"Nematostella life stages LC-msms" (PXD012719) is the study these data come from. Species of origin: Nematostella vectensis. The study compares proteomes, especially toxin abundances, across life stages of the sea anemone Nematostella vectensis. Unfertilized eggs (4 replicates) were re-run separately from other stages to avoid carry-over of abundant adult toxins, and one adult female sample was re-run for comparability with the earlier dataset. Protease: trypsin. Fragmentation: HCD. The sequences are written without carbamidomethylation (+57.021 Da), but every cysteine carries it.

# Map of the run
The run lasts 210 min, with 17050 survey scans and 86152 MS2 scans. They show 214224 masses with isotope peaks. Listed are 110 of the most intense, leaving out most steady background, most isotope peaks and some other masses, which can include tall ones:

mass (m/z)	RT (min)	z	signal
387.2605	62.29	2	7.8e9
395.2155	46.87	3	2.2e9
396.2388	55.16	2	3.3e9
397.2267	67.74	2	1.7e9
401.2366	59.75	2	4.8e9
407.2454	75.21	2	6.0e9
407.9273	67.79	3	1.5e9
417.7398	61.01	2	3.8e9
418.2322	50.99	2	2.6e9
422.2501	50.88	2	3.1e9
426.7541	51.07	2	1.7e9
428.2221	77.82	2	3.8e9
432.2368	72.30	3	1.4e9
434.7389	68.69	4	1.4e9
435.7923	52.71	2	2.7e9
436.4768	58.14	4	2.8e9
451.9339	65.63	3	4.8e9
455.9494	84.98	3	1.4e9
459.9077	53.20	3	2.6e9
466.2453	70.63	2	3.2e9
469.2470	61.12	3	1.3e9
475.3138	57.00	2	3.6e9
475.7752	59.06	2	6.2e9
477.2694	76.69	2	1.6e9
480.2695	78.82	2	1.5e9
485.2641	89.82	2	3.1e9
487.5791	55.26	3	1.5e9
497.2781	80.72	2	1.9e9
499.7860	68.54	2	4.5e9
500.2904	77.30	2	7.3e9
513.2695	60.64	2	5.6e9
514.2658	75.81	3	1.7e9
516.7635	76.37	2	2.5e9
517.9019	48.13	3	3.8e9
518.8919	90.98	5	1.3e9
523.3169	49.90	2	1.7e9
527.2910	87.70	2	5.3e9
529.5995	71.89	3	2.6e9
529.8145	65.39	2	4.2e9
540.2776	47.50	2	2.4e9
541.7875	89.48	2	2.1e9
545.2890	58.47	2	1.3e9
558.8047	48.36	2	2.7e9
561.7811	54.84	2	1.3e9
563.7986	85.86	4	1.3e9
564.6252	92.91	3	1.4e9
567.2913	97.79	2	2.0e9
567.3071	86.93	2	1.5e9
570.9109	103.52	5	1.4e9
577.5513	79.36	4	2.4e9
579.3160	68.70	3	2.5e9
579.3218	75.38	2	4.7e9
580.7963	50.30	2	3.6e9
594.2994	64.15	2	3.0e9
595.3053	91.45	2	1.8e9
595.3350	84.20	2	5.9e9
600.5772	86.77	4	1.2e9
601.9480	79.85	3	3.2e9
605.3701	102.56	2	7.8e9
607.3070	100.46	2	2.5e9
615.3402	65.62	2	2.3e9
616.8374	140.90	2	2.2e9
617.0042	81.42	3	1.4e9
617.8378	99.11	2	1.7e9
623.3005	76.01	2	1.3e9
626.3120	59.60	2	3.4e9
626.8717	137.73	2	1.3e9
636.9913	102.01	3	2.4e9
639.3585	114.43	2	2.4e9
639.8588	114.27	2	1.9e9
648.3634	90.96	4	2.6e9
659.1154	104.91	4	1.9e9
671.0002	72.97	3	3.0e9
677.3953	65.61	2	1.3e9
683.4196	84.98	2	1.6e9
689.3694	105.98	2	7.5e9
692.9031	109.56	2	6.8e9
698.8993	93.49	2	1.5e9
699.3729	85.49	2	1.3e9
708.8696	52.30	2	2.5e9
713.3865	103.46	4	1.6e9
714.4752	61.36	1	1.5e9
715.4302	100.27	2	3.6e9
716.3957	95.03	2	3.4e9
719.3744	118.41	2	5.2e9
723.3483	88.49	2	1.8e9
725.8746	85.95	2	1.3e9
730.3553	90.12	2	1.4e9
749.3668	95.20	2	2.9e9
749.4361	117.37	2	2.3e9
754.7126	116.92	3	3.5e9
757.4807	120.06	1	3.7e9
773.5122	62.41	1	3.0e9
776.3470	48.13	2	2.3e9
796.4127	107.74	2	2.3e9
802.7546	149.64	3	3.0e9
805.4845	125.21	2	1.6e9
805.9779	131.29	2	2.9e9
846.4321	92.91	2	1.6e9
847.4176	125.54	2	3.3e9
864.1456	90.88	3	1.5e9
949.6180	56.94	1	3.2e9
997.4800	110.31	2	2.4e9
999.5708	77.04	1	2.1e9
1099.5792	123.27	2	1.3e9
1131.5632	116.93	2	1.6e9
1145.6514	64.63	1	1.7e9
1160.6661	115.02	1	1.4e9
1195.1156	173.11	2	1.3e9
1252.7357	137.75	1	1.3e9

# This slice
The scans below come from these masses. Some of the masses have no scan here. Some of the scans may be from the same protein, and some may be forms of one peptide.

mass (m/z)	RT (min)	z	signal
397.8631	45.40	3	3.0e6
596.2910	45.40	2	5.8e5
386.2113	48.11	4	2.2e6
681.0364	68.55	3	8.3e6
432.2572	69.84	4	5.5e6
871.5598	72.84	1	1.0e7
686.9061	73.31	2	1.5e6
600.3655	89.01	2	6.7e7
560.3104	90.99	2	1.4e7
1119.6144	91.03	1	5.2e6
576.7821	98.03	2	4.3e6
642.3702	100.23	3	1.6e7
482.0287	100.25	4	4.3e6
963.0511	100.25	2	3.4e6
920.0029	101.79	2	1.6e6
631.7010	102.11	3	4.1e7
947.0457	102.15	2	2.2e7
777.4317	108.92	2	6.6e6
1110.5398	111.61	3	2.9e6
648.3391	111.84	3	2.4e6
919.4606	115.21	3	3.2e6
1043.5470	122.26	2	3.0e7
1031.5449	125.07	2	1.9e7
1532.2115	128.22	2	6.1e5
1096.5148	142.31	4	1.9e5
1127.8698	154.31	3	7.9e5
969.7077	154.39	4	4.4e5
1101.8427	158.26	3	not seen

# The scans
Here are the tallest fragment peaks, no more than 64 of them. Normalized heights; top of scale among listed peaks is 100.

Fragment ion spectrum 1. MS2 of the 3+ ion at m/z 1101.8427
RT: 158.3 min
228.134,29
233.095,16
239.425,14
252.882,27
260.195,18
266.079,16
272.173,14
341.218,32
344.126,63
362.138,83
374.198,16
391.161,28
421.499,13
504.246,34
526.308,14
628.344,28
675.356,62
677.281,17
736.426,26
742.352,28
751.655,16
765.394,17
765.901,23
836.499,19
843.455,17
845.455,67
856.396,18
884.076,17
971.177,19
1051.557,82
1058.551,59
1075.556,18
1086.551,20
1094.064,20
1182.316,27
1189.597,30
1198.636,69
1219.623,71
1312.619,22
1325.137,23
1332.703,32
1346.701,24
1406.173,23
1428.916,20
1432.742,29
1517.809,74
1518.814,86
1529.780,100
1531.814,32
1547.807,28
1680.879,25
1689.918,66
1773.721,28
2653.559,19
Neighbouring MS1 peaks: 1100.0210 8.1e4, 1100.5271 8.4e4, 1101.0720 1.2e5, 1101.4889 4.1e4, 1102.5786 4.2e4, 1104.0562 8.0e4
Ranking: none found

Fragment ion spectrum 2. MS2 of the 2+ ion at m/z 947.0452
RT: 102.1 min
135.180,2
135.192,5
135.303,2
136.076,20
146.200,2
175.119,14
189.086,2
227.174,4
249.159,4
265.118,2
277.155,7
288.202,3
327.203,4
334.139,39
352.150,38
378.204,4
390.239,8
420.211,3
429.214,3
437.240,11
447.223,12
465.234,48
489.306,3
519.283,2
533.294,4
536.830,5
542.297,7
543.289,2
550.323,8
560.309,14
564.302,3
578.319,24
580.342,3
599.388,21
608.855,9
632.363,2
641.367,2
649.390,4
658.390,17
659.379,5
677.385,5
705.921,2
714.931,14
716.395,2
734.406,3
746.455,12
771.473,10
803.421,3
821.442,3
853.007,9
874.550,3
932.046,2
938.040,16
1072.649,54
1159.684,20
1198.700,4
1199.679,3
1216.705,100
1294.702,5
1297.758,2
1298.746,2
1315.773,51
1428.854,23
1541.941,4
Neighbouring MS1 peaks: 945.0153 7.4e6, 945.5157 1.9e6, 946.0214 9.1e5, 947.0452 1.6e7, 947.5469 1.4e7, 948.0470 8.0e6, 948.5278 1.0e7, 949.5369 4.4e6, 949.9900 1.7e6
Ranking:
1. STYLLVGSPTKFPTLIR	confident, 99%
From: Peptidase S9 prolyl oligopeptidase catalytic domain-containing protein (NEMVEDRAFT_v1g163628, A7RWV1)
Fragment matches:
mz,ion
175.119,y1
288.202,y2
599.388,y5
746.455,y6
874.550,y7
1072.649,y9
536.830,y9(2+)
1159.684,y10
580.342,y10(2+)
1216.705,y11
608.855,y11(2+)
1315.773,y12
658.390,y12(2+)
1428.854,y13
714.931,y13(2+)
1541.941,y14
771.473,y14(2+)
853.007,y15(2+)
189.086,b2
352.150,b3
465.234,b4
578.319,b5
677.385,b6
734.406,b7
821.442,b8
1294.702,b12
1198.700,y11-18
1199.679,y11-17
1297.758,y12-18
1298.746,y12-17
649.390,y12-18(2+)
705.921,y13-18(2+)
334.139,b3-18
447.223,b4-18
560.309,b5-18
659.379,b6-18
716.395,b7-18
803.421,b8-18
437.240,a4
550.323,a5
938.040,precursor-18(2+)
227.174,LL internal
249.159,YL-28 internal
265.118,TY internal
277.155,YL internal
327.203,PTK internal
378.204,TYL internal
390.239,YLL internal
489.306,YLLV internal
136.076,Y immonium

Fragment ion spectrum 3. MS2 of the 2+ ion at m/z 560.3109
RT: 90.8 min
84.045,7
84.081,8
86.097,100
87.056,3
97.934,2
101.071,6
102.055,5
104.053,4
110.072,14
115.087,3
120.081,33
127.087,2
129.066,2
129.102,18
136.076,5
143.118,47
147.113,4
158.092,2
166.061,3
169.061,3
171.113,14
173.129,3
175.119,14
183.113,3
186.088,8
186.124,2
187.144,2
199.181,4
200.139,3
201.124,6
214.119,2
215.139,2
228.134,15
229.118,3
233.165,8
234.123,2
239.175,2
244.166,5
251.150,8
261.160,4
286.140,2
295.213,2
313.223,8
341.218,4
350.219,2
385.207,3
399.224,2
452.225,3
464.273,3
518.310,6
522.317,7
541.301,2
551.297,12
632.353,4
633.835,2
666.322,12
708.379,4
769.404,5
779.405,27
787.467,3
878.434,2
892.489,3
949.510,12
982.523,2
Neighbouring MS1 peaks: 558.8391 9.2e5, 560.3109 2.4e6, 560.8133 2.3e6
Ranking:
1. GIGILDVNYR	confident, 99%
From: Peptidase S9 prolyl oligopeptidase catalytic domain-containing protein (NEMVEDRAFT_v1g163628, A7RWV1)
Fragment matches:
mz,ion
175.119,y1
452.225,y3
551.297,y4
666.322,y5
779.405,y6
892.489,y7
949.510,y8
171.113,b2
228.134,b3
341.218,b4
158.092,y1-17
143.118,a2
200.139,a3
313.223,a4
186.124,VN-28 internal
201.124,LD-28 internal
214.119,VN internal
229.118,LD internal
399.224,GILD internal
86.097,L/I immonium
87.056,N immonium
136.076,Y immonium

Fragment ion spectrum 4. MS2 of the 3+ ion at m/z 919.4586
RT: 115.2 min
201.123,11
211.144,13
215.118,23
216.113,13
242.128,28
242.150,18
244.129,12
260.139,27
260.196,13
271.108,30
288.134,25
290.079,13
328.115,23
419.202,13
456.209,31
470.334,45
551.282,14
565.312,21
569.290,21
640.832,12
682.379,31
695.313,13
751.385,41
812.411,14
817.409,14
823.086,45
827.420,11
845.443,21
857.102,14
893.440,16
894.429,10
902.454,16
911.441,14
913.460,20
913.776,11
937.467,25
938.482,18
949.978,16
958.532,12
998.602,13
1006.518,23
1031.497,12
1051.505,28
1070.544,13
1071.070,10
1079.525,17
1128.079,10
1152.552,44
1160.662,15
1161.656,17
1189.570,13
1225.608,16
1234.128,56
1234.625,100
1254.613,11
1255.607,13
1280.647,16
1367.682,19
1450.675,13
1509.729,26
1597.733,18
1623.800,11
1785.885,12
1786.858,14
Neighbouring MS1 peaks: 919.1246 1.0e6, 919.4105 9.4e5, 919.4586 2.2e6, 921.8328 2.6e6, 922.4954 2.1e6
Ranking:
1. WTPDDKLLYINDKTNWWNLYR selected as M+2	confident, 99%
From: Peptidase S9 prolyl oligopeptidase catalytic domain-containing protein (NEMVEDRAFT_v1g163628, A7RWV1)
Fragment matches:
mz,ion
565.312,y4
751.385,y5
937.467,y6
1051.505,y7
1152.552,y8
1280.647,y9
640.832,y9(2+)
1509.729,y11
1785.885,y13
893.440,y13(2+)
949.978,y14(2+)
1006.518,y15(2+)
1128.079,y17(2+)
1234.128,y19(2+)
823.086,y19(3+)
288.134,b2
1225.608,y19-17(2+)
260.139,a2
328.115,PDD internal
456.209,PDDK internal
569.290,PDDKL internal
682.379,PDDKLL internal
1234.625,y19(2+) isotope

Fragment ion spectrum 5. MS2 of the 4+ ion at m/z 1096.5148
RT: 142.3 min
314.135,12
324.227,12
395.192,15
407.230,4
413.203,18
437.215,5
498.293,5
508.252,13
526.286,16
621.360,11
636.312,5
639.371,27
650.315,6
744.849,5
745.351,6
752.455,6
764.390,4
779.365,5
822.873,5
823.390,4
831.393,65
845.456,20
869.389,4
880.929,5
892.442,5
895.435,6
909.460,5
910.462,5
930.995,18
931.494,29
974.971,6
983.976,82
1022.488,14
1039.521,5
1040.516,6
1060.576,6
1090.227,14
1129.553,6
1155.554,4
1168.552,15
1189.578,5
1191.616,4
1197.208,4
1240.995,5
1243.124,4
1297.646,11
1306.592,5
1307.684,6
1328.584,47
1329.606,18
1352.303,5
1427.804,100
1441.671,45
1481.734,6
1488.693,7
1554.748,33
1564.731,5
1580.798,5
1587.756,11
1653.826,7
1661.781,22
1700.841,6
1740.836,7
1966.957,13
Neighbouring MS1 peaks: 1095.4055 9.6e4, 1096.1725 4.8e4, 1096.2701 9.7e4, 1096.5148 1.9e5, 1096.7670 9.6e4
Ranking:
1. SPIYHLDGFNCALVIFQGDEDEVVPPNQAQMMFDAVNAK selected as M+3	tentative, 50%
2. SPIYHLDGFNCALVIFQ(+0.98)GDEDEVVPPNQAQMMFDAVNAK selected as M+2	doubtful, 5%
From: Peptidase S9 prolyl oligopeptidase catalytic domain-containing protein (NEMVEDRAFT_v1g163628, A7RWV1), if the peptide is right
Fragment matches under the best match:
mz,ion
764.390,y7
895.435,y8
1564.731,y14
1661.781,y15
831.393,y15(2+)
880.929,y16(2+)
1488.693,b13
744.849,b13(2+)
1587.756,b14
1700.841,b15
822.873,y15-17(2+)
745.351,b13(2+) isotope

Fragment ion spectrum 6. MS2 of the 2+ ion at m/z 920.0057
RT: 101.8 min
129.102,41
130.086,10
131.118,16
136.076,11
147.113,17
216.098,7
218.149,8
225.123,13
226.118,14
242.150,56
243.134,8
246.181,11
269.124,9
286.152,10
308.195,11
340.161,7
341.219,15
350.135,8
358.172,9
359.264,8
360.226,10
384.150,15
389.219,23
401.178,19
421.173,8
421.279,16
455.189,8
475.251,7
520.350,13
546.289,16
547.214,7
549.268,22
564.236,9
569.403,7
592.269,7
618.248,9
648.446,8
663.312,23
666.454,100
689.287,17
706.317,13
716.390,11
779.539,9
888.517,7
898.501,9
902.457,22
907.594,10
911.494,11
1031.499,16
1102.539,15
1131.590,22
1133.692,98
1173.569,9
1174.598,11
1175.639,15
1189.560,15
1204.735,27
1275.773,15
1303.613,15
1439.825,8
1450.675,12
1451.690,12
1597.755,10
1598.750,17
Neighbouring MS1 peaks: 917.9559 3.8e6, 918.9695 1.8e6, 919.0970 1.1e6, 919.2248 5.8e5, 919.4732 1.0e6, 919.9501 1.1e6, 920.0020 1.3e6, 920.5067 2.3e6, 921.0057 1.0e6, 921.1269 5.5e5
Ranking:
1. (+43.01)-NKDYAAPEGALPPLLVK	leaning, 75%
2. NK(+43.01)DYAAPEGALPPLLVK	doubtful, 15%
From: Peptidase S9 prolyl oligopeptidase catalytic domain-containing protein (NEMVEDRAFT_v1g163628, A7RWV1)
Fragment matches under the best match:
mz,ion
147.113,y1
246.181,y2
359.264,y3
569.403,y5
666.454,y6
779.539,y7
907.594,y9
1133.692,y11
1204.735,y12
1275.773,y13
286.152,b2
401.178,b3
564.236,b4
706.317,b6
1173.569,b11
129.102,y1-18
130.086,y1-17
269.124,b2-17
384.150,b3-17
547.214,b4-17
618.248,b5-17
689.287,b6-17
911.494,precursor-17(2+)
242.150,GAL internal
308.195,LPP internal
350.135,DYA internal
421.173,DYAA internal
421.279,LPPL internal
520.350,PPLLV internal
136.076,Y immonium

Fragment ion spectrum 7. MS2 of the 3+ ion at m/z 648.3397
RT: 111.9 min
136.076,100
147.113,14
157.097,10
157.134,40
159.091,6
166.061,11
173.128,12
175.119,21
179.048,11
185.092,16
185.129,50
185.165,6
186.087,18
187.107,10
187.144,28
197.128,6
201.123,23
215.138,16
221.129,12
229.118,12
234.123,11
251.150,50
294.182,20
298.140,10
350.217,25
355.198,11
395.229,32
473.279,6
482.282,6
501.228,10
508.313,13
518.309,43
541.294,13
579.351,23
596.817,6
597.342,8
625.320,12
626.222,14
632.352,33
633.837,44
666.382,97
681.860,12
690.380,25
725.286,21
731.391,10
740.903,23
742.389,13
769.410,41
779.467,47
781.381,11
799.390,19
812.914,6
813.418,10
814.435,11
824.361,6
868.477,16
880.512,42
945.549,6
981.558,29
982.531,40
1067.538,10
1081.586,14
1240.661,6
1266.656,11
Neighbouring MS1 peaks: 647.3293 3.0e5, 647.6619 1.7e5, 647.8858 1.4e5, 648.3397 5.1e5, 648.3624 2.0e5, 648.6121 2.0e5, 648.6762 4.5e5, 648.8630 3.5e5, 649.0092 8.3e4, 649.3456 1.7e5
Ranking:
1. LAIDGGSAGGYTTLSALTFK	confident, 99%
From: Peptidase S9 prolyl oligopeptidase catalytic domain-containing protein (NEMVEDRAFT_v1g163628, A7RWV1)
Fragment matches:
mz,ion
147.113,y1
294.182,y2
395.229,y3
508.313,y4
579.351,y5
666.382,y6
779.467,y7
880.512,y8
981.558,y9
185.129,b2
799.390,b10
482.282,y9-18(2+)
1240.661,y12-18
781.381,b10-18
157.134,a2
173.128,LS-28 internal
186.087,AGG internal
187.144,TL-28 internal
197.128,TL-18 internal
201.123,LS internal
215.138,TL internal
229.118,ID internal
136.076,Y immonium

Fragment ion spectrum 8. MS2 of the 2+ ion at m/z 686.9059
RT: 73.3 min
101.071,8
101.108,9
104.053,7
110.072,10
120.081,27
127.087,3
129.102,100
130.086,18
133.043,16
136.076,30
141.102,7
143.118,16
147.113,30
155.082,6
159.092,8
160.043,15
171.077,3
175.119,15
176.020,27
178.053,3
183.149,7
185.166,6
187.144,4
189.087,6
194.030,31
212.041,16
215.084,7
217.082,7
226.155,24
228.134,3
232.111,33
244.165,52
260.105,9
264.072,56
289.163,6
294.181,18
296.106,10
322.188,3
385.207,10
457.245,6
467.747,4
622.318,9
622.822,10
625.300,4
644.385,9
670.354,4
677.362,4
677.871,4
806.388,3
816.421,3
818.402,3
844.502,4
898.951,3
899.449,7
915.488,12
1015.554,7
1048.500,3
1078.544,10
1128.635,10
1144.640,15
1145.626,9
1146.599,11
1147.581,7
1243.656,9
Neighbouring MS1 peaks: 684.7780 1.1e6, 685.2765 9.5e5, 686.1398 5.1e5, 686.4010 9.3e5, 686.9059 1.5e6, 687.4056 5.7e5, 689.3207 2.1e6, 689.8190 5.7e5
Ranking:
1. KVSGGVGISVMLPK selected as M+1	leaning, 80%
From: Peptidase S9 prolyl oligopeptidase catalytic domain-containing protein (NEMVEDRAFT_v1g163628, A7RWV1), if the peptide is right
Fragment matches:
mz,ion
147.113,y1
244.165,y2
844.502,y8
1144.640,y12
1015.554,b11
1128.635,b12
129.102,y1-18
130.086,y1-17
226.155,y2-18
101.108,a1
104.053,M immonium

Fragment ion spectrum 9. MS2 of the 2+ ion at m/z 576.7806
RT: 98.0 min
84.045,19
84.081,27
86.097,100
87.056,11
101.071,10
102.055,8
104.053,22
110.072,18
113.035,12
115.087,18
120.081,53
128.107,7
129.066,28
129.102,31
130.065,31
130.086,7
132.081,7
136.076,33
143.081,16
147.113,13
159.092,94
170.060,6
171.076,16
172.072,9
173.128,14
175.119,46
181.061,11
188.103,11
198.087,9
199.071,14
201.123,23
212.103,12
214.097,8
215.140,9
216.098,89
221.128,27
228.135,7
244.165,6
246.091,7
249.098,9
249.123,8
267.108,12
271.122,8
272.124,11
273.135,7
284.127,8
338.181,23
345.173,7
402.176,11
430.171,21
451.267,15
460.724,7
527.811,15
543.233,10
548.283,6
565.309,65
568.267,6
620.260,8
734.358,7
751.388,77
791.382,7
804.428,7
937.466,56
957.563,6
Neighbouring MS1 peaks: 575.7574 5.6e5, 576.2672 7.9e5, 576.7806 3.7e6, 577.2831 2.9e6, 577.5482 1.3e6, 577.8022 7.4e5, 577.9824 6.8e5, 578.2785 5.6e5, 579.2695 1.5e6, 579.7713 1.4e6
Ranking:
1. TNWWNLYR	confident, 99%
From: Peptidase S9 prolyl oligopeptidase catalytic domain-containing protein (NEMVEDRAFT_v1g163628, A7RWV1)
Fragment matches:
mz,ion
175.119,y1
338.181,y2
451.267,y3
565.309,y4
751.388,y5
937.466,y6
216.098,b2
402.176,b3
548.283,y4-17
734.358,y5-17
460.724,y6-17(2+)
198.087,b2-18
199.071,b2-17
188.103,a2
568.267,precursor-17(2+)
228.135,NL internal
86.097,L/I immonium
87.056,N immonium
136.076,Y immonium
159.092,W immonium

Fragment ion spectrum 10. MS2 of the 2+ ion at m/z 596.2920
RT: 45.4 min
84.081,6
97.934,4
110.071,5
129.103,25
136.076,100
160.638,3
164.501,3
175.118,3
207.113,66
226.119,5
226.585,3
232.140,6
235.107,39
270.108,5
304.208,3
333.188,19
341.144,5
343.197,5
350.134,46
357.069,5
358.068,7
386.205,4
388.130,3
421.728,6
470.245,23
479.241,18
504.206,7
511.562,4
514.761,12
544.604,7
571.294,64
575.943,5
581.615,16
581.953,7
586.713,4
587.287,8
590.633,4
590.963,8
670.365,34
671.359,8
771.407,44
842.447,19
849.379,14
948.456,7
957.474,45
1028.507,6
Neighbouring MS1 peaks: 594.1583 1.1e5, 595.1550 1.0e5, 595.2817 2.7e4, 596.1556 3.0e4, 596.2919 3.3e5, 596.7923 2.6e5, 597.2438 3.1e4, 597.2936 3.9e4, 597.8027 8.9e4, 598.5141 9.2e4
Ranking:
1. YADATVTHTGR	confident, 99%
From: Peptidase S9 prolyl oligopeptidase catalytic domain-containing protein (NEMVEDRAFT_v1g163628, A7RWV1)
Fragment matches:
mz,ion
175.118,y1
232.140,y2
333.188,y3
470.245,y4
571.294,y5
670.365,y6
771.407,y7
386.205,y7(2+)
842.447,y8
421.728,y8(2+)
957.474,y9
479.241,y9(2+)
1028.507,y10
514.761,y10(2+)
235.107,b2
350.134,b3
504.206,b5-18
207.113,a2
587.287,precursor-18(2+)
110.071,H immonium
136.076,Y immonium

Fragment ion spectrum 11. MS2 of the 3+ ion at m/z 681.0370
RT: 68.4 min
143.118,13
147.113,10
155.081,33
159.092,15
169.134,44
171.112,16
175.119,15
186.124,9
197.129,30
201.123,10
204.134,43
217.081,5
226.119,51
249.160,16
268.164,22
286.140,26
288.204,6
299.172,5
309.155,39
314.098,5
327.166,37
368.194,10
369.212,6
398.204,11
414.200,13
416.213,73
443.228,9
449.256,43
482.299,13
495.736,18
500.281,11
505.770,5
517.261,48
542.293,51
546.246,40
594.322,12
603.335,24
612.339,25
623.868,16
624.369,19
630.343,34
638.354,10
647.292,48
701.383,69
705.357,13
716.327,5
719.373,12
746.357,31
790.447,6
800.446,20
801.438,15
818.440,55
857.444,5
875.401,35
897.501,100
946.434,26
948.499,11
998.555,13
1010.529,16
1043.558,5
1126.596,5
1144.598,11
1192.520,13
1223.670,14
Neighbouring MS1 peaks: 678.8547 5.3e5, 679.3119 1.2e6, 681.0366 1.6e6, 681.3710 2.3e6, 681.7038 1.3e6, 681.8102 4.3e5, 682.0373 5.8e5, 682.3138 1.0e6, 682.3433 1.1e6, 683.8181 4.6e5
Ranking:
1. IYKQDAVPGATPVAITPDGK	confident, 99%
From: Peptidase S9 prolyl oligopeptidase catalytic domain-containing protein (NEMVEDRAFT_v1g163628, A7RWV1)
Fragment matches:
mz,ion
147.113,y1
204.134,y2
416.213,y4
517.261,y5
630.343,y6
701.383,y7
800.446,y8
897.501,y9
449.256,y9(2+)
998.555,y10
1126.596,y12
1223.670,y13
612.339,y13(2+)
719.373,b6
818.440,b7
1043.558,b10
1144.598,b11
186.124,y2-18
398.204,y4-18
603.335,y13-18(2+)
249.160,a2
790.447,a7
143.118,AV-28 internal
155.081,PG internal
169.134,VP-28 internal
171.112,AV internal
197.129,VP internal
226.119,PGA internal
268.164,AVP internal
286.140,DAV internal
327.166,PGAT internal
369.212,ATPV internal
414.200,QDAV internal
482.299,PVAIT internal

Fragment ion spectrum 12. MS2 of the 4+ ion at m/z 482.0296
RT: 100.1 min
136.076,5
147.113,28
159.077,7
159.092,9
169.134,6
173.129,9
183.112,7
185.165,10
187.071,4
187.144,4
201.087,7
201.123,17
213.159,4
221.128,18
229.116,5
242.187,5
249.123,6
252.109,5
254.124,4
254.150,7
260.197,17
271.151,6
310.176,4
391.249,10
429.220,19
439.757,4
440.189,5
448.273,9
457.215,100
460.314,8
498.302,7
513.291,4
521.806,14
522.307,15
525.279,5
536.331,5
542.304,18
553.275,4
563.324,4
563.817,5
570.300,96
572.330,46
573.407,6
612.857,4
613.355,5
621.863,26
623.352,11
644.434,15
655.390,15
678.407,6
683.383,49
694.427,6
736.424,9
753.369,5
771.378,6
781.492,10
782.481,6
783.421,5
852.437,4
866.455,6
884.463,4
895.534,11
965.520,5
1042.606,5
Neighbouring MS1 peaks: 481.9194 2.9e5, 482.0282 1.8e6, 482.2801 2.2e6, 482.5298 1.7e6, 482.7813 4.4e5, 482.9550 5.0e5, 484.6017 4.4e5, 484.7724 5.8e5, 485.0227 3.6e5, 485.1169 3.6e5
Ranking:
1. NRGEILVTFNHALSILK	confident, 99%
From: Peptidase S9 prolyl oligopeptidase catalytic domain-containing protein (NEMVEDRAFT_v1g163628, A7RWV1)
Fragment matches:
mz,ion
147.113,y1
260.197,y2
187.144,y3(2+)
460.314,y4
644.434,y6
781.492,y7
391.249,y7(2+)
895.534,y8
448.273,y8(2+)
1042.606,y9
521.806,y9(2+)
572.330,y10(2+)
621.863,y11(2+)
678.407,y12(2+)
271.151,b2
457.215,b4
570.300,b5
683.383,b6
242.187,y2-18
439.757,y8-17(2+)
513.291,y9-17(2+)
563.324,y10-18(2+)
563.817,y10-17(2+)
612.857,y11-18(2+)
613.355,y11-17(2+)
254.124,b2-17
440.189,b4-17
553.275,b5-17
429.220,a4
542.304,a5
655.390,a6
159.077,GE-28 internal
173.129,VT-28 internal
183.112,VT-18 internal
185.165,LV-28 internal
187.071,GE internal
201.123,VT internal
213.159,LV internal
221.128,TF-28 internal
249.123,TF internal
252.109,NH internal
522.307,y9(2+) isotope

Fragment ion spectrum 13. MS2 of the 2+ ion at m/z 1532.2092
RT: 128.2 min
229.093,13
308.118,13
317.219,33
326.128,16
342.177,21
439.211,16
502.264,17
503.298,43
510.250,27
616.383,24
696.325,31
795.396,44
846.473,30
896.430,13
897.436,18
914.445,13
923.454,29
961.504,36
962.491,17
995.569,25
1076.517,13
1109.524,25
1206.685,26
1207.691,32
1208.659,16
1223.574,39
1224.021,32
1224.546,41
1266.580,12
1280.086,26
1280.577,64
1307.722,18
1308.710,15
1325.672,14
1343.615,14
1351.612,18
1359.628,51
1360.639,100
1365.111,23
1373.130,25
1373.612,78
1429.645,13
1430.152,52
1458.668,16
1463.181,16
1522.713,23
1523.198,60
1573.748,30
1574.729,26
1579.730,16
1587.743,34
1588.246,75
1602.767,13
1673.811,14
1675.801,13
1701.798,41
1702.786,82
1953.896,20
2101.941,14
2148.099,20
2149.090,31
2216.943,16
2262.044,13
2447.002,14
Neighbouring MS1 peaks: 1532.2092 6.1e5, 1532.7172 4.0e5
Ranking:
1. HGMLAWVQWNHPN(+0.98)MPWDDTELWIGK selected as M+1	fairly confident, 90%
From: Peptidase S9 prolyl oligopeptidase catalytic domain-containing protein (NEMVEDRAFT_v1g163628, A7RWV1)
Fragment matches:
mz,ion
317.219,y3
503.298,y4
616.383,y5
846.473,y7
961.504,y8
1076.517,y9
1702.786,y14
1953.896,y16
1463.181,y24(2+)
326.128,b3
439.211,b4
510.250,b5
696.325,b6
795.396,b7
923.454,b8
1109.524,b9
1223.574,b10
1360.639,b11
2101.941,b17
2216.943,b18
2447.002,b20
1224.021,b20(2+)
1280.577,b21(2+)
1373.612,b22(2+)
1430.152,b23(2+)
1458.668,b24(2+)
1587.743,y13-18
308.118,b3-18
1343.615,b11-17
1365.111,b22-17(2+)
1522.713,precursor-18(2+)
1523.198,precursor-17(2+)

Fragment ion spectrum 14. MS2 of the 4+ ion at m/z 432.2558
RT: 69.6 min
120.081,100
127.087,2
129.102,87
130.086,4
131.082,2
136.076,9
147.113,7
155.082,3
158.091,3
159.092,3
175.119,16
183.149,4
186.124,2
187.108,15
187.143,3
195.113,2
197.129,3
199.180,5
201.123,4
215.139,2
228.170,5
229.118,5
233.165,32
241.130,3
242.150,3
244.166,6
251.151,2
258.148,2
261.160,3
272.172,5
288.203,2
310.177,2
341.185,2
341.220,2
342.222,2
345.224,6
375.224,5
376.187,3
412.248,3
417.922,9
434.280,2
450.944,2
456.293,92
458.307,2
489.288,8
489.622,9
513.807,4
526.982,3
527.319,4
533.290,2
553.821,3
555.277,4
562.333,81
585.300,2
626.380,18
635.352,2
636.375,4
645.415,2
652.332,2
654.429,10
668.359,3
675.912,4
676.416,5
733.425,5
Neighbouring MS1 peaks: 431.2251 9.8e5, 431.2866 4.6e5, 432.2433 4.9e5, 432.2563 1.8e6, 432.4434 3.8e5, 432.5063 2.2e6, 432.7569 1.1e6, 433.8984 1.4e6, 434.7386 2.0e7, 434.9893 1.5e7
Ranking:
1. FIDVKPDTRPVIAVR	confident, 99%
From: 1-alkyl-2-acetylglycerophosphocholine esterase (NEMVEDRAFT_v1g174826, A7SVM4)
Fragment matches:
mz,ion
175.119,y1
345.224,y3
458.307,y4
654.429,y6
456.293,y8(2+)
513.807,y9(2+)
562.333,y10(2+)
375.224,y10(3+)
626.380,y11(2+)
417.922,y11(3+)
675.912,y12(2+)
450.944,y12(3+)
733.425,y13(2+)
489.288,y13(3+)
526.982,y14(3+)
261.160,b2
376.187,b3
158.091,y1-17
553.821,y10-17(2+)
233.165,a2
197.129,PV internal
201.123,ID-28 internal
228.170,VK internal
229.118,ID internal
120.081,F immonium
489.622,y13(3+) isotope
527.319,y14(3+) isotope
676.416,y12(2+) isotope

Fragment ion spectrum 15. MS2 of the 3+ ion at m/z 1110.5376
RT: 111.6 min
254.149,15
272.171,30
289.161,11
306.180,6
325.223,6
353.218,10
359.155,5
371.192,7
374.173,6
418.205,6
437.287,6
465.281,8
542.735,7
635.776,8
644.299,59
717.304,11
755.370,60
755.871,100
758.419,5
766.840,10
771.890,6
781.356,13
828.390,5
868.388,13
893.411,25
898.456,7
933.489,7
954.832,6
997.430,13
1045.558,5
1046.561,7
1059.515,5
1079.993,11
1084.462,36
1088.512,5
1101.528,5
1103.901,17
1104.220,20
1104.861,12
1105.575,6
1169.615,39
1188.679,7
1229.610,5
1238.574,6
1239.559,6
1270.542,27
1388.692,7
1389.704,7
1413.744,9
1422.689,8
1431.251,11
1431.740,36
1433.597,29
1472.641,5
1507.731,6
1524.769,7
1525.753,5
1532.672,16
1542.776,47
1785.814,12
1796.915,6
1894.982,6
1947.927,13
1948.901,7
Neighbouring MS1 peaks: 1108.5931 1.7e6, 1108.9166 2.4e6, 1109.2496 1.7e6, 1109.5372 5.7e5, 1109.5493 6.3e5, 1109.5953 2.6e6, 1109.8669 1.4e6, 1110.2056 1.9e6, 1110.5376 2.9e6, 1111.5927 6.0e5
Ranking:
1. EAIGLSEVRVDPFEPGVVYWSESHPEEGGR selected as M+2	confident, 99%
From: Peptidase S9 prolyl oligopeptidase catalytic domain-containing protein (NEMVEDRAFT_v1g163628, A7RWV1)
Fragment matches:
mz,ion
289.161,y3
418.205,y4
644.299,y6
781.356,y7
868.388,y8
997.430,y9
1084.462,y10
542.735,y10(2+)
1270.542,y11
635.776,y11(2+)
1433.597,y12
717.304,y12(2+)
1532.672,y13
766.840,y13(2+)
1785.814,y16
893.411,y16(2+)
1079.993,y19(2+)
371.192,b4
1169.615,b11
1413.744,b13
1542.776,b14
771.890,b14(2+)
898.456,b17(2+)
1894.982,b18
1524.769,b14-18
1525.753,b14-17
254.149,PGV internal
353.218,PGVV internal
374.173,PFE internal

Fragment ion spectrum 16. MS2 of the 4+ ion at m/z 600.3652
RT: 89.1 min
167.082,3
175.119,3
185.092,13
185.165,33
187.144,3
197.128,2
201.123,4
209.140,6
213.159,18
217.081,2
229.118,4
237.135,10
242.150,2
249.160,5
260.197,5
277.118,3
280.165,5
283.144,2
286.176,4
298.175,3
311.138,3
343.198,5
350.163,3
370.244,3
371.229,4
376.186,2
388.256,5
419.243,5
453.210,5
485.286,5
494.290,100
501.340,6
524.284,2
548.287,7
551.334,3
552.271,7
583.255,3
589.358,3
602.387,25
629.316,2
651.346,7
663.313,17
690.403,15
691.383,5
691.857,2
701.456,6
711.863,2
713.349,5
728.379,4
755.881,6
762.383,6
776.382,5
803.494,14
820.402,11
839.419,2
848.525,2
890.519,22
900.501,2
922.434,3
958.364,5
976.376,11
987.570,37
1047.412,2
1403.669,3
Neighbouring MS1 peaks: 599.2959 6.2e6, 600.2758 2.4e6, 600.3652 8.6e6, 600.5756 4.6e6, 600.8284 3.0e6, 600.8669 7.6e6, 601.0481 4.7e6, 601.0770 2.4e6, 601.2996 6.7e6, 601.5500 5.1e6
Ranking: no confident match
Part of the spectrum fits: SEVHVVSTPTKDAAEFVTIQLK (4+), giving b2 217.081, y2 260.197, y3 388.256, b4 453.210, y4 501.340, y5 602.387, b6 651.346, y6 701.456, y7 848.525

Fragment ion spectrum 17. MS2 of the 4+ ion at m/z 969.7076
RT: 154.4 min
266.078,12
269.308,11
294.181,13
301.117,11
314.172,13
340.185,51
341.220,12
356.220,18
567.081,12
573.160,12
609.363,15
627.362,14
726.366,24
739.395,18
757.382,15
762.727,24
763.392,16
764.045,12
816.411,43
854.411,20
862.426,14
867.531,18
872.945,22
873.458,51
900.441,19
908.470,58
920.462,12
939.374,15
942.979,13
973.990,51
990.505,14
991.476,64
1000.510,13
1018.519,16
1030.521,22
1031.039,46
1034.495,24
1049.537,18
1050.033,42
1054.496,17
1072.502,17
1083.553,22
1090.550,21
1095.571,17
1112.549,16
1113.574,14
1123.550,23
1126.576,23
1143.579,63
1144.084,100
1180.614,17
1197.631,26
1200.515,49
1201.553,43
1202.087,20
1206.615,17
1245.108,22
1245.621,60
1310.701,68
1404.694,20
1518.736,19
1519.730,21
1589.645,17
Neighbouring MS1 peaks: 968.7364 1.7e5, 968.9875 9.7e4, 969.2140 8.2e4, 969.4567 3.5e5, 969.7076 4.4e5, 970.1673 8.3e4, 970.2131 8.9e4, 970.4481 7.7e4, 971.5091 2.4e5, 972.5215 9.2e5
Ranking:
1. LELGPTQCGDEWSDPELMALLDAELVHQFGNNFK selected as M+2	fairly confident, 90%
From: GTP cyclohydrolase 1 feedback regulatory protein (NEMVEDRAFT_v1g194136, A7SW52)
Fragment matches:
mz,ion
294.181,y2
726.366,y6
854.411,y7
991.476,y8
1090.550,y9
1518.736,y13
816.411,y14(2+)
872.945,y15(2+)
908.470,y16(2+)
973.990,y17(2+)
1030.521,y18(2+)
1143.579,y20(2+)
762.727,y20(3+)
356.220,b3
739.395,b7
1200.515,b11
314.172,AEL internal
340.185,PEL internal
1144.084,y20(2+) isotope
1519.730,y13 isotope

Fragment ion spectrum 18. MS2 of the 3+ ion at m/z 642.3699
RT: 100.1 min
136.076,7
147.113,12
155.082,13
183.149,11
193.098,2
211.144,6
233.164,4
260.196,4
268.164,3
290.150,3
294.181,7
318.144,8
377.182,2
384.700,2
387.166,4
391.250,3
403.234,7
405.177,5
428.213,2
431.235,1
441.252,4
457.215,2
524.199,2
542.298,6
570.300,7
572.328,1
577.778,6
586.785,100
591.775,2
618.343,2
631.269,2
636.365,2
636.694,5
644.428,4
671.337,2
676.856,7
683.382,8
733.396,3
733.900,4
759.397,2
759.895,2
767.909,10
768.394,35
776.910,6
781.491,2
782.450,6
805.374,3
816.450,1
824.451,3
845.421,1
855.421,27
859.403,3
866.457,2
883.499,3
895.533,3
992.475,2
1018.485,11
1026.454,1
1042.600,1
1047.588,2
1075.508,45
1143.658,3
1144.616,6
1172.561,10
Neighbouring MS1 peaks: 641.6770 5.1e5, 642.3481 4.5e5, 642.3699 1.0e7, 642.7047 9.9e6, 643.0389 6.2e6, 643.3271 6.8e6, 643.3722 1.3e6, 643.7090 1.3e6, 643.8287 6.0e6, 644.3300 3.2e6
The same neutral mass as scan 12, in a different charge state and at about the same time. The peaks in common include scan 12's y1, y2, y6, y7, y7(2+), y8, y9 and y10(2+).
Ranking:
1. NRGEILVTFNHALSILK	confident, 99%
From: Peptidase S9 prolyl oligopeptidase catalytic domain-containing protein (NEMVEDRAFT_v1g163628, A7RWV1)
Fragment matches:
mz,ion
147.113,y1
260.196,y2
644.428,y6
781.491,y7
391.250,y7(2+)
895.533,y8
1042.600,y9
1143.658,y10
572.328,y10(2+)
457.215,b4
570.300,b5
683.382,b6
782.450,b7
883.499,b8
1144.616,b10
676.856,b12(2+)
733.396,b13(2+)
776.910,b14(2+)
767.909,b14-18(2+)
768.394,b14-17(2+)
824.451,b15-18(2+)
636.365,precursor-18(3+)
636.694,precursor-17(3+)
733.900,b13(2+) isotope

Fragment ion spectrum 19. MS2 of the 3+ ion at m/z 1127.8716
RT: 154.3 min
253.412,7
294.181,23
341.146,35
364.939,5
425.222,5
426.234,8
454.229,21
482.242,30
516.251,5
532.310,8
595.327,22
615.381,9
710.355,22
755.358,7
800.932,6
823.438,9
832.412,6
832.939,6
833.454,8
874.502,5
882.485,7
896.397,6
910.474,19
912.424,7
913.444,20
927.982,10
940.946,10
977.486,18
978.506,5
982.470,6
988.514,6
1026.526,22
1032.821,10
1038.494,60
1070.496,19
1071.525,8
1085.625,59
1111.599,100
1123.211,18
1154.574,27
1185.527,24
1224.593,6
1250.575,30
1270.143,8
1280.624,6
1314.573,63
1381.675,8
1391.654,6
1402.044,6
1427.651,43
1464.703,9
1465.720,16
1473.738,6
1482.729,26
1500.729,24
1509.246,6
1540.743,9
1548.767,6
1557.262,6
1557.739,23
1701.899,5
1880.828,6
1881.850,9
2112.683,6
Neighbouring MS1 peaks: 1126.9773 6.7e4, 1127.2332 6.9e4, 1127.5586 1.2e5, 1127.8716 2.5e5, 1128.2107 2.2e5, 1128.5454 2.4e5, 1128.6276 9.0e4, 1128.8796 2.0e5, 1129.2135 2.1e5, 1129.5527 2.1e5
Ranking:
1. SALDFLEHLQSGTTPENLIEDCSLDLGMFK selected as M+1	confident, 99%
From: 1-alkyl-2-acetylglycerophosphocholine esterase (NEMVEDRAFT_v1g174826, A7SVM4)
Fragment matches:
mz,ion
294.181,y2
425.222,y3
482.242,y4
595.327,y5
710.355,y6
823.438,y7
910.474,y8
1070.496,y9
1185.527,y10
1314.573,y11
1427.651,y12
1540.743,y13
940.946,y16(2+)
913.444,b8
1026.526,b9
1154.574,b10
1500.729,b14
977.486,b18(2+)
982.470,y17-18(2+)
516.251,b5-18
1224.593,b11-17
1280.624,b12-18
1381.675,b13-18
1482.729,b14-18
912.424,b17-17(2+)
341.146,PEN internal
454.229,PENL internal

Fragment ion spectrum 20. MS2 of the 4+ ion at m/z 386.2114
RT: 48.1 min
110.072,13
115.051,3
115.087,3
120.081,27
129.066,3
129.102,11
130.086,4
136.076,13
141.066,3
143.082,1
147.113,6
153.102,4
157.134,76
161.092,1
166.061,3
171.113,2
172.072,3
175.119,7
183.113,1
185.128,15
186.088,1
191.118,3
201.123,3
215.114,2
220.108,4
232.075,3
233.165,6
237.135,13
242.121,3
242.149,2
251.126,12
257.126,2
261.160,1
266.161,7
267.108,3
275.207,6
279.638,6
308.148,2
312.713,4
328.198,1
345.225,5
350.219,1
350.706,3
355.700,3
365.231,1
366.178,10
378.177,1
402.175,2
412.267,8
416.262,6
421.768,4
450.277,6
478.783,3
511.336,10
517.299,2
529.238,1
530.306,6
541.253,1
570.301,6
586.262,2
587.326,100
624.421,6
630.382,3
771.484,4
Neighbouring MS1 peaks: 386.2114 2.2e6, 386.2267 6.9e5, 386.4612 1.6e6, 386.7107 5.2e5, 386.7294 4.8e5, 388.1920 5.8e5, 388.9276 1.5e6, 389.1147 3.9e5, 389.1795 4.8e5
Ranking:
1. VHEYGGGAFLVHKK	confident, 99%
From: Peptidase S9 prolyl oligopeptidase catalytic domain-containing protein (NEMVEDRAFT_v1g163628, A7RWV1)
Fragment matches:
mz,ion
147.113,y1
275.207,y2
412.267,y3
511.336,y4
624.421,y5
312.713,y5(2+)
771.484,y6
421.768,y7(2+)
450.277,y8(2+)
478.783,y9(2+)
237.135,b2
366.178,b3
529.238,b4
586.262,b5
129.102,y1-18
130.086,y1-17
172.072,GGG internal
186.088,GGA internal
350.219,LVH internal
365.231,VHK internal
110.072,H immonium
120.081,F immonium
136.076,Y immonium
Probably mixed in: AIGNAGLR (2+), giving y1 175.119, b2 185.128, b3 242.149, y3 345.225, y4 416.262, y5 530.306, y6 587.326

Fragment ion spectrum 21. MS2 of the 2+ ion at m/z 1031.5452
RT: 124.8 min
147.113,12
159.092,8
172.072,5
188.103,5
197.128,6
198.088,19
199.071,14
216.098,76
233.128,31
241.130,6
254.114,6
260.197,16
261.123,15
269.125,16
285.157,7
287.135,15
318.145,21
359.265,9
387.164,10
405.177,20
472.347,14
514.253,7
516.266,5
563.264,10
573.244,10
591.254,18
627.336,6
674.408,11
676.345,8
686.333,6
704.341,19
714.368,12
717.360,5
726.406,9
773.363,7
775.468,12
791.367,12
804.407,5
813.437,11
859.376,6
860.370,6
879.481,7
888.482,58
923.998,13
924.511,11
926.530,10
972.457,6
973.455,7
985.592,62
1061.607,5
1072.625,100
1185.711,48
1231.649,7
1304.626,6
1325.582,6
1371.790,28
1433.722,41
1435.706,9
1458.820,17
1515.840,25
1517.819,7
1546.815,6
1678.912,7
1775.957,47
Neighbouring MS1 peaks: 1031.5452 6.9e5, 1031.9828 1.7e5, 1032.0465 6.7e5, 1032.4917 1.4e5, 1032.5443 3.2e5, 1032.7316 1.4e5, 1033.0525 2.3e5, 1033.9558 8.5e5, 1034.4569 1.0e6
Ranking:
1. NTAPYGSWISPITSDLVIK	confident, 99%
From: Peptidase S9 prolyl oligopeptidase catalytic domain-containing protein (NEMVEDRAFT_v1g163628, A7RWV1)
Fragment matches:
mz,ion
147.113,y1
260.197,y2
359.265,y3
472.347,y4
674.408,y6
985.592,y9
1072.625,y10
1185.711,y11
1371.790,y12
1458.820,y13
1515.840,y14
1678.912,y15
1775.957,y16
888.482,y16(2+)
923.998,y17(2+)
216.098,b2
287.135,b3
879.481,y16-18(2+)
198.088,b2-18
199.071,b2-17
269.125,b3-18
859.376,b8-18
972.457,b9-18
188.103,a2
233.128,PY-28 internal
261.123,PY internal
318.145,PYG internal
405.177,PYGS internal
514.253,PITSD internal
591.254,PYGSW internal
627.336,PITSDL internal
704.341,PYGSWI internal
159.092,W immonium

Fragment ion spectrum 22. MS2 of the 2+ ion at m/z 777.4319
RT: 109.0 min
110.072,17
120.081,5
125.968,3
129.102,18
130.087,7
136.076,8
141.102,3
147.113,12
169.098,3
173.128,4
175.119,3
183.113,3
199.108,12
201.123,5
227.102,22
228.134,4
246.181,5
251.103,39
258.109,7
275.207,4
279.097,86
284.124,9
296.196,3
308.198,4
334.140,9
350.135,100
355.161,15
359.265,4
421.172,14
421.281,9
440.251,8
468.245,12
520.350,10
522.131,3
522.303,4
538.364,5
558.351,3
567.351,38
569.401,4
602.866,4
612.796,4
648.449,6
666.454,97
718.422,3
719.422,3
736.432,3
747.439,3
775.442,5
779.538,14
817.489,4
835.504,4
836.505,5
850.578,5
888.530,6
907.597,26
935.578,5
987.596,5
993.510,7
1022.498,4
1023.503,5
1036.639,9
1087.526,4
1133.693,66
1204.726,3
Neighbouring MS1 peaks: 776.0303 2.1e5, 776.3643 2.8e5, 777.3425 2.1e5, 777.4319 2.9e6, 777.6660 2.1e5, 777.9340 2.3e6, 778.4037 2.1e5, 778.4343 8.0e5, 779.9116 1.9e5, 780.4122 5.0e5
Ranking:
1. DYAAPEGALPPLLVK	confident, 99%
From: Peptidase S9 prolyl oligopeptidase catalytic domain-containing protein (NEMVEDRAFT_v1g163628, A7RWV1)
Fragment matches:
mz,ion
147.113,y1
246.181,y2
359.265,y3
569.401,y5
666.454,y6
779.538,y7
850.578,y8
907.597,y9
1036.639,y10
1133.693,y11
567.351,y11(2+)
1204.726,y12
602.866,y12(2+)
279.097,b2
350.135,b3
421.172,b4
129.102,y1-18
130.087,y1-17
251.103,a2
141.102,AP-28 internal
169.098,AP internal
199.108,PE-28 internal
227.102,PE internal
258.109,EGA internal
284.124,PEG internal
308.198,LPP internal
355.161,APEG internal
421.281,LPPL internal
468.245,PEGAL internal
520.350,PPLLV internal
136.076,Y immonium

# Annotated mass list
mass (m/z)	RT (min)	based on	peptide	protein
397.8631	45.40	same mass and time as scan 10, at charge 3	YADATVTHTGR	Peptidase S9 prolyl oligopeptidase catalytic domain-containing protein (A7RWV1)
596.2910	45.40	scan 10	YADATVTHTGR	Peptidase S9 prolyl oligopeptidase catalytic domain-containing protein (A7RWV1)
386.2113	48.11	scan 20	VHEYGGGAFLVHKK	Peptidase S9 prolyl oligopeptidase catalytic domain-containing protein (A7RWV1)
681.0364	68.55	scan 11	IYKQDAVPGATPVAITPDGK	Peptidase S9 prolyl oligopeptidase catalytic domain-containing protein (A7RWV1)
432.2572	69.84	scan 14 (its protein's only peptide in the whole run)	FIDVKPDTRPVIAVR	1-alkyl-2-acetylglycerophosphocholine esterase (A7SVM4) (rests on one peptide)
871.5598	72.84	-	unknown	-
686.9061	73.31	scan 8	KVSGGVGISVMLPK selected as M+1 (uncertain)	Peptidase S9 prolyl oligopeptidase catalytic domain-containing protein (A7RWV1), if the peptide is right
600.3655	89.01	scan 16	unknown	-
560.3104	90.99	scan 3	GIGILDVNYR	Peptidase S9 prolyl oligopeptidase catalytic domain-containing protein (A7RWV1)
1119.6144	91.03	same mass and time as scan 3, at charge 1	GIGILDVNYR	Peptidase S9 prolyl oligopeptidase catalytic domain-containing protein (A7RWV1)
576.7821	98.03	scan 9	TNWWNLYR	Peptidase S9 prolyl oligopeptidase catalytic domain-containing protein (A7RWV1)
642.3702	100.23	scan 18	NRGEILVTFNHALSILK	Peptidase S9 prolyl oligopeptidase catalytic domain-containing protein (A7RWV1)
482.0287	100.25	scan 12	NRGEILVTFNHALSILK	Peptidase S9 prolyl oligopeptidase catalytic domain-containing protein (A7RWV1)
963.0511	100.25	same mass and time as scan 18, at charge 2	NRGEILVTFNHALSILK	Peptidase S9 prolyl oligopeptidase catalytic domain-containing protein (A7RWV1)
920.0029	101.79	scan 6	(+43.01)-NKDYAAPEGALPPLLVK (site uncertain)	Peptidase S9 prolyl oligopeptidase catalytic domain-containing protein (A7RWV1)
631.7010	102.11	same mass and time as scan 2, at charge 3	STYLLVGSPTKFPTLIR	Peptidase S9 prolyl oligopeptidase catalytic domain-containing protein (A7RWV1)
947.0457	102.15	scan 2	STYLLVGSPTKFPTLIR	Peptidase S9 prolyl oligopeptidase catalytic domain-containing protein (A7RWV1)
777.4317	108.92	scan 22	DYAAPEGALPPLLVK	Peptidase S9 prolyl oligopeptidase catalytic domain-containing protein (A7RWV1)
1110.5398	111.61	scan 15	EAIGLSEVRVDPFEPGVVYWSESHPEEGGR selected as M+2	Peptidase S9 prolyl oligopeptidase catalytic domain-containing protein (A7RWV1)
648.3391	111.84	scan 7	LAIDGGSAGGYTTLSALTFK	Peptidase S9 prolyl oligopeptidase catalytic domain-containing protein (A7RWV1)
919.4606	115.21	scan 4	WTPDDKLLYINDKTNWWNLYR selected as M+2	Peptidase S9 prolyl oligopeptidase catalytic domain-containing protein (A7RWV1)
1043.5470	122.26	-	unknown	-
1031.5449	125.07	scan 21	NTAPYGSWISPITSDLVIK	Peptidase S9 prolyl oligopeptidase catalytic domain-containing protein (A7RWV1)
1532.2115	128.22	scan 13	HGMLAWVQWNHPN(+0.98)MPWDDTELWIGK selected as M+1	Peptidase S9 prolyl oligopeptidase catalytic domain-containing protein (A7RWV1)
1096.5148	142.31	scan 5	SPIYHLDGFNCALVIFQGDEDEVVPPNQAQMMFDAVNAK selected as M+3 (uncertain)	Peptidase S9 prolyl oligopeptidase catalytic domain-containing protein (A7RWV1), if the peptide is right
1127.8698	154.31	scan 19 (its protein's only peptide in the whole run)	SALDFLEHLQSGTTPENLIEDCSLDLGMFK selected as M+1	1-alkyl-2-acetylglycerophosphocholine esterase (A7SVM4) (rests on one peptide)
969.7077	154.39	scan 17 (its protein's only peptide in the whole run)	LELGPTQCGDEWSDPELMALLDAELVHQFGNNFK selected as M+2	GTP cyclohydrolase 1 feedback regulatory protein (A7SW52) (rests on one peptide)
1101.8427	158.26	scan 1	unknown	-

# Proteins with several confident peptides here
- Scans 2, 3, 4, 6, 7, 9, 10, 11, 12, 13, 15, 18, 20, 21 and 22: 14 peptides of Peptidase S9 prolyl oligopeptidase catalytic domain-containing protein (NEMVEDRAFT_v1g163628, A7RWV1). These scans cover residues 7-55, 82-95, 107-126, 130-140, 191-215, 244-264, 299-315, 341-357, 406-422, 446-455 and 498-517 of its 656 residues. Scans 5 and 8 may belong here too.
- Scans 14 and 19: 2 peptides of 1-alkyl-2-acetylglycerophosphocholine esterase (NEMVEDRAFT_v1g174826, A7SVM4). These scans cover residues 205-234 and 311-325 of its 409 residues.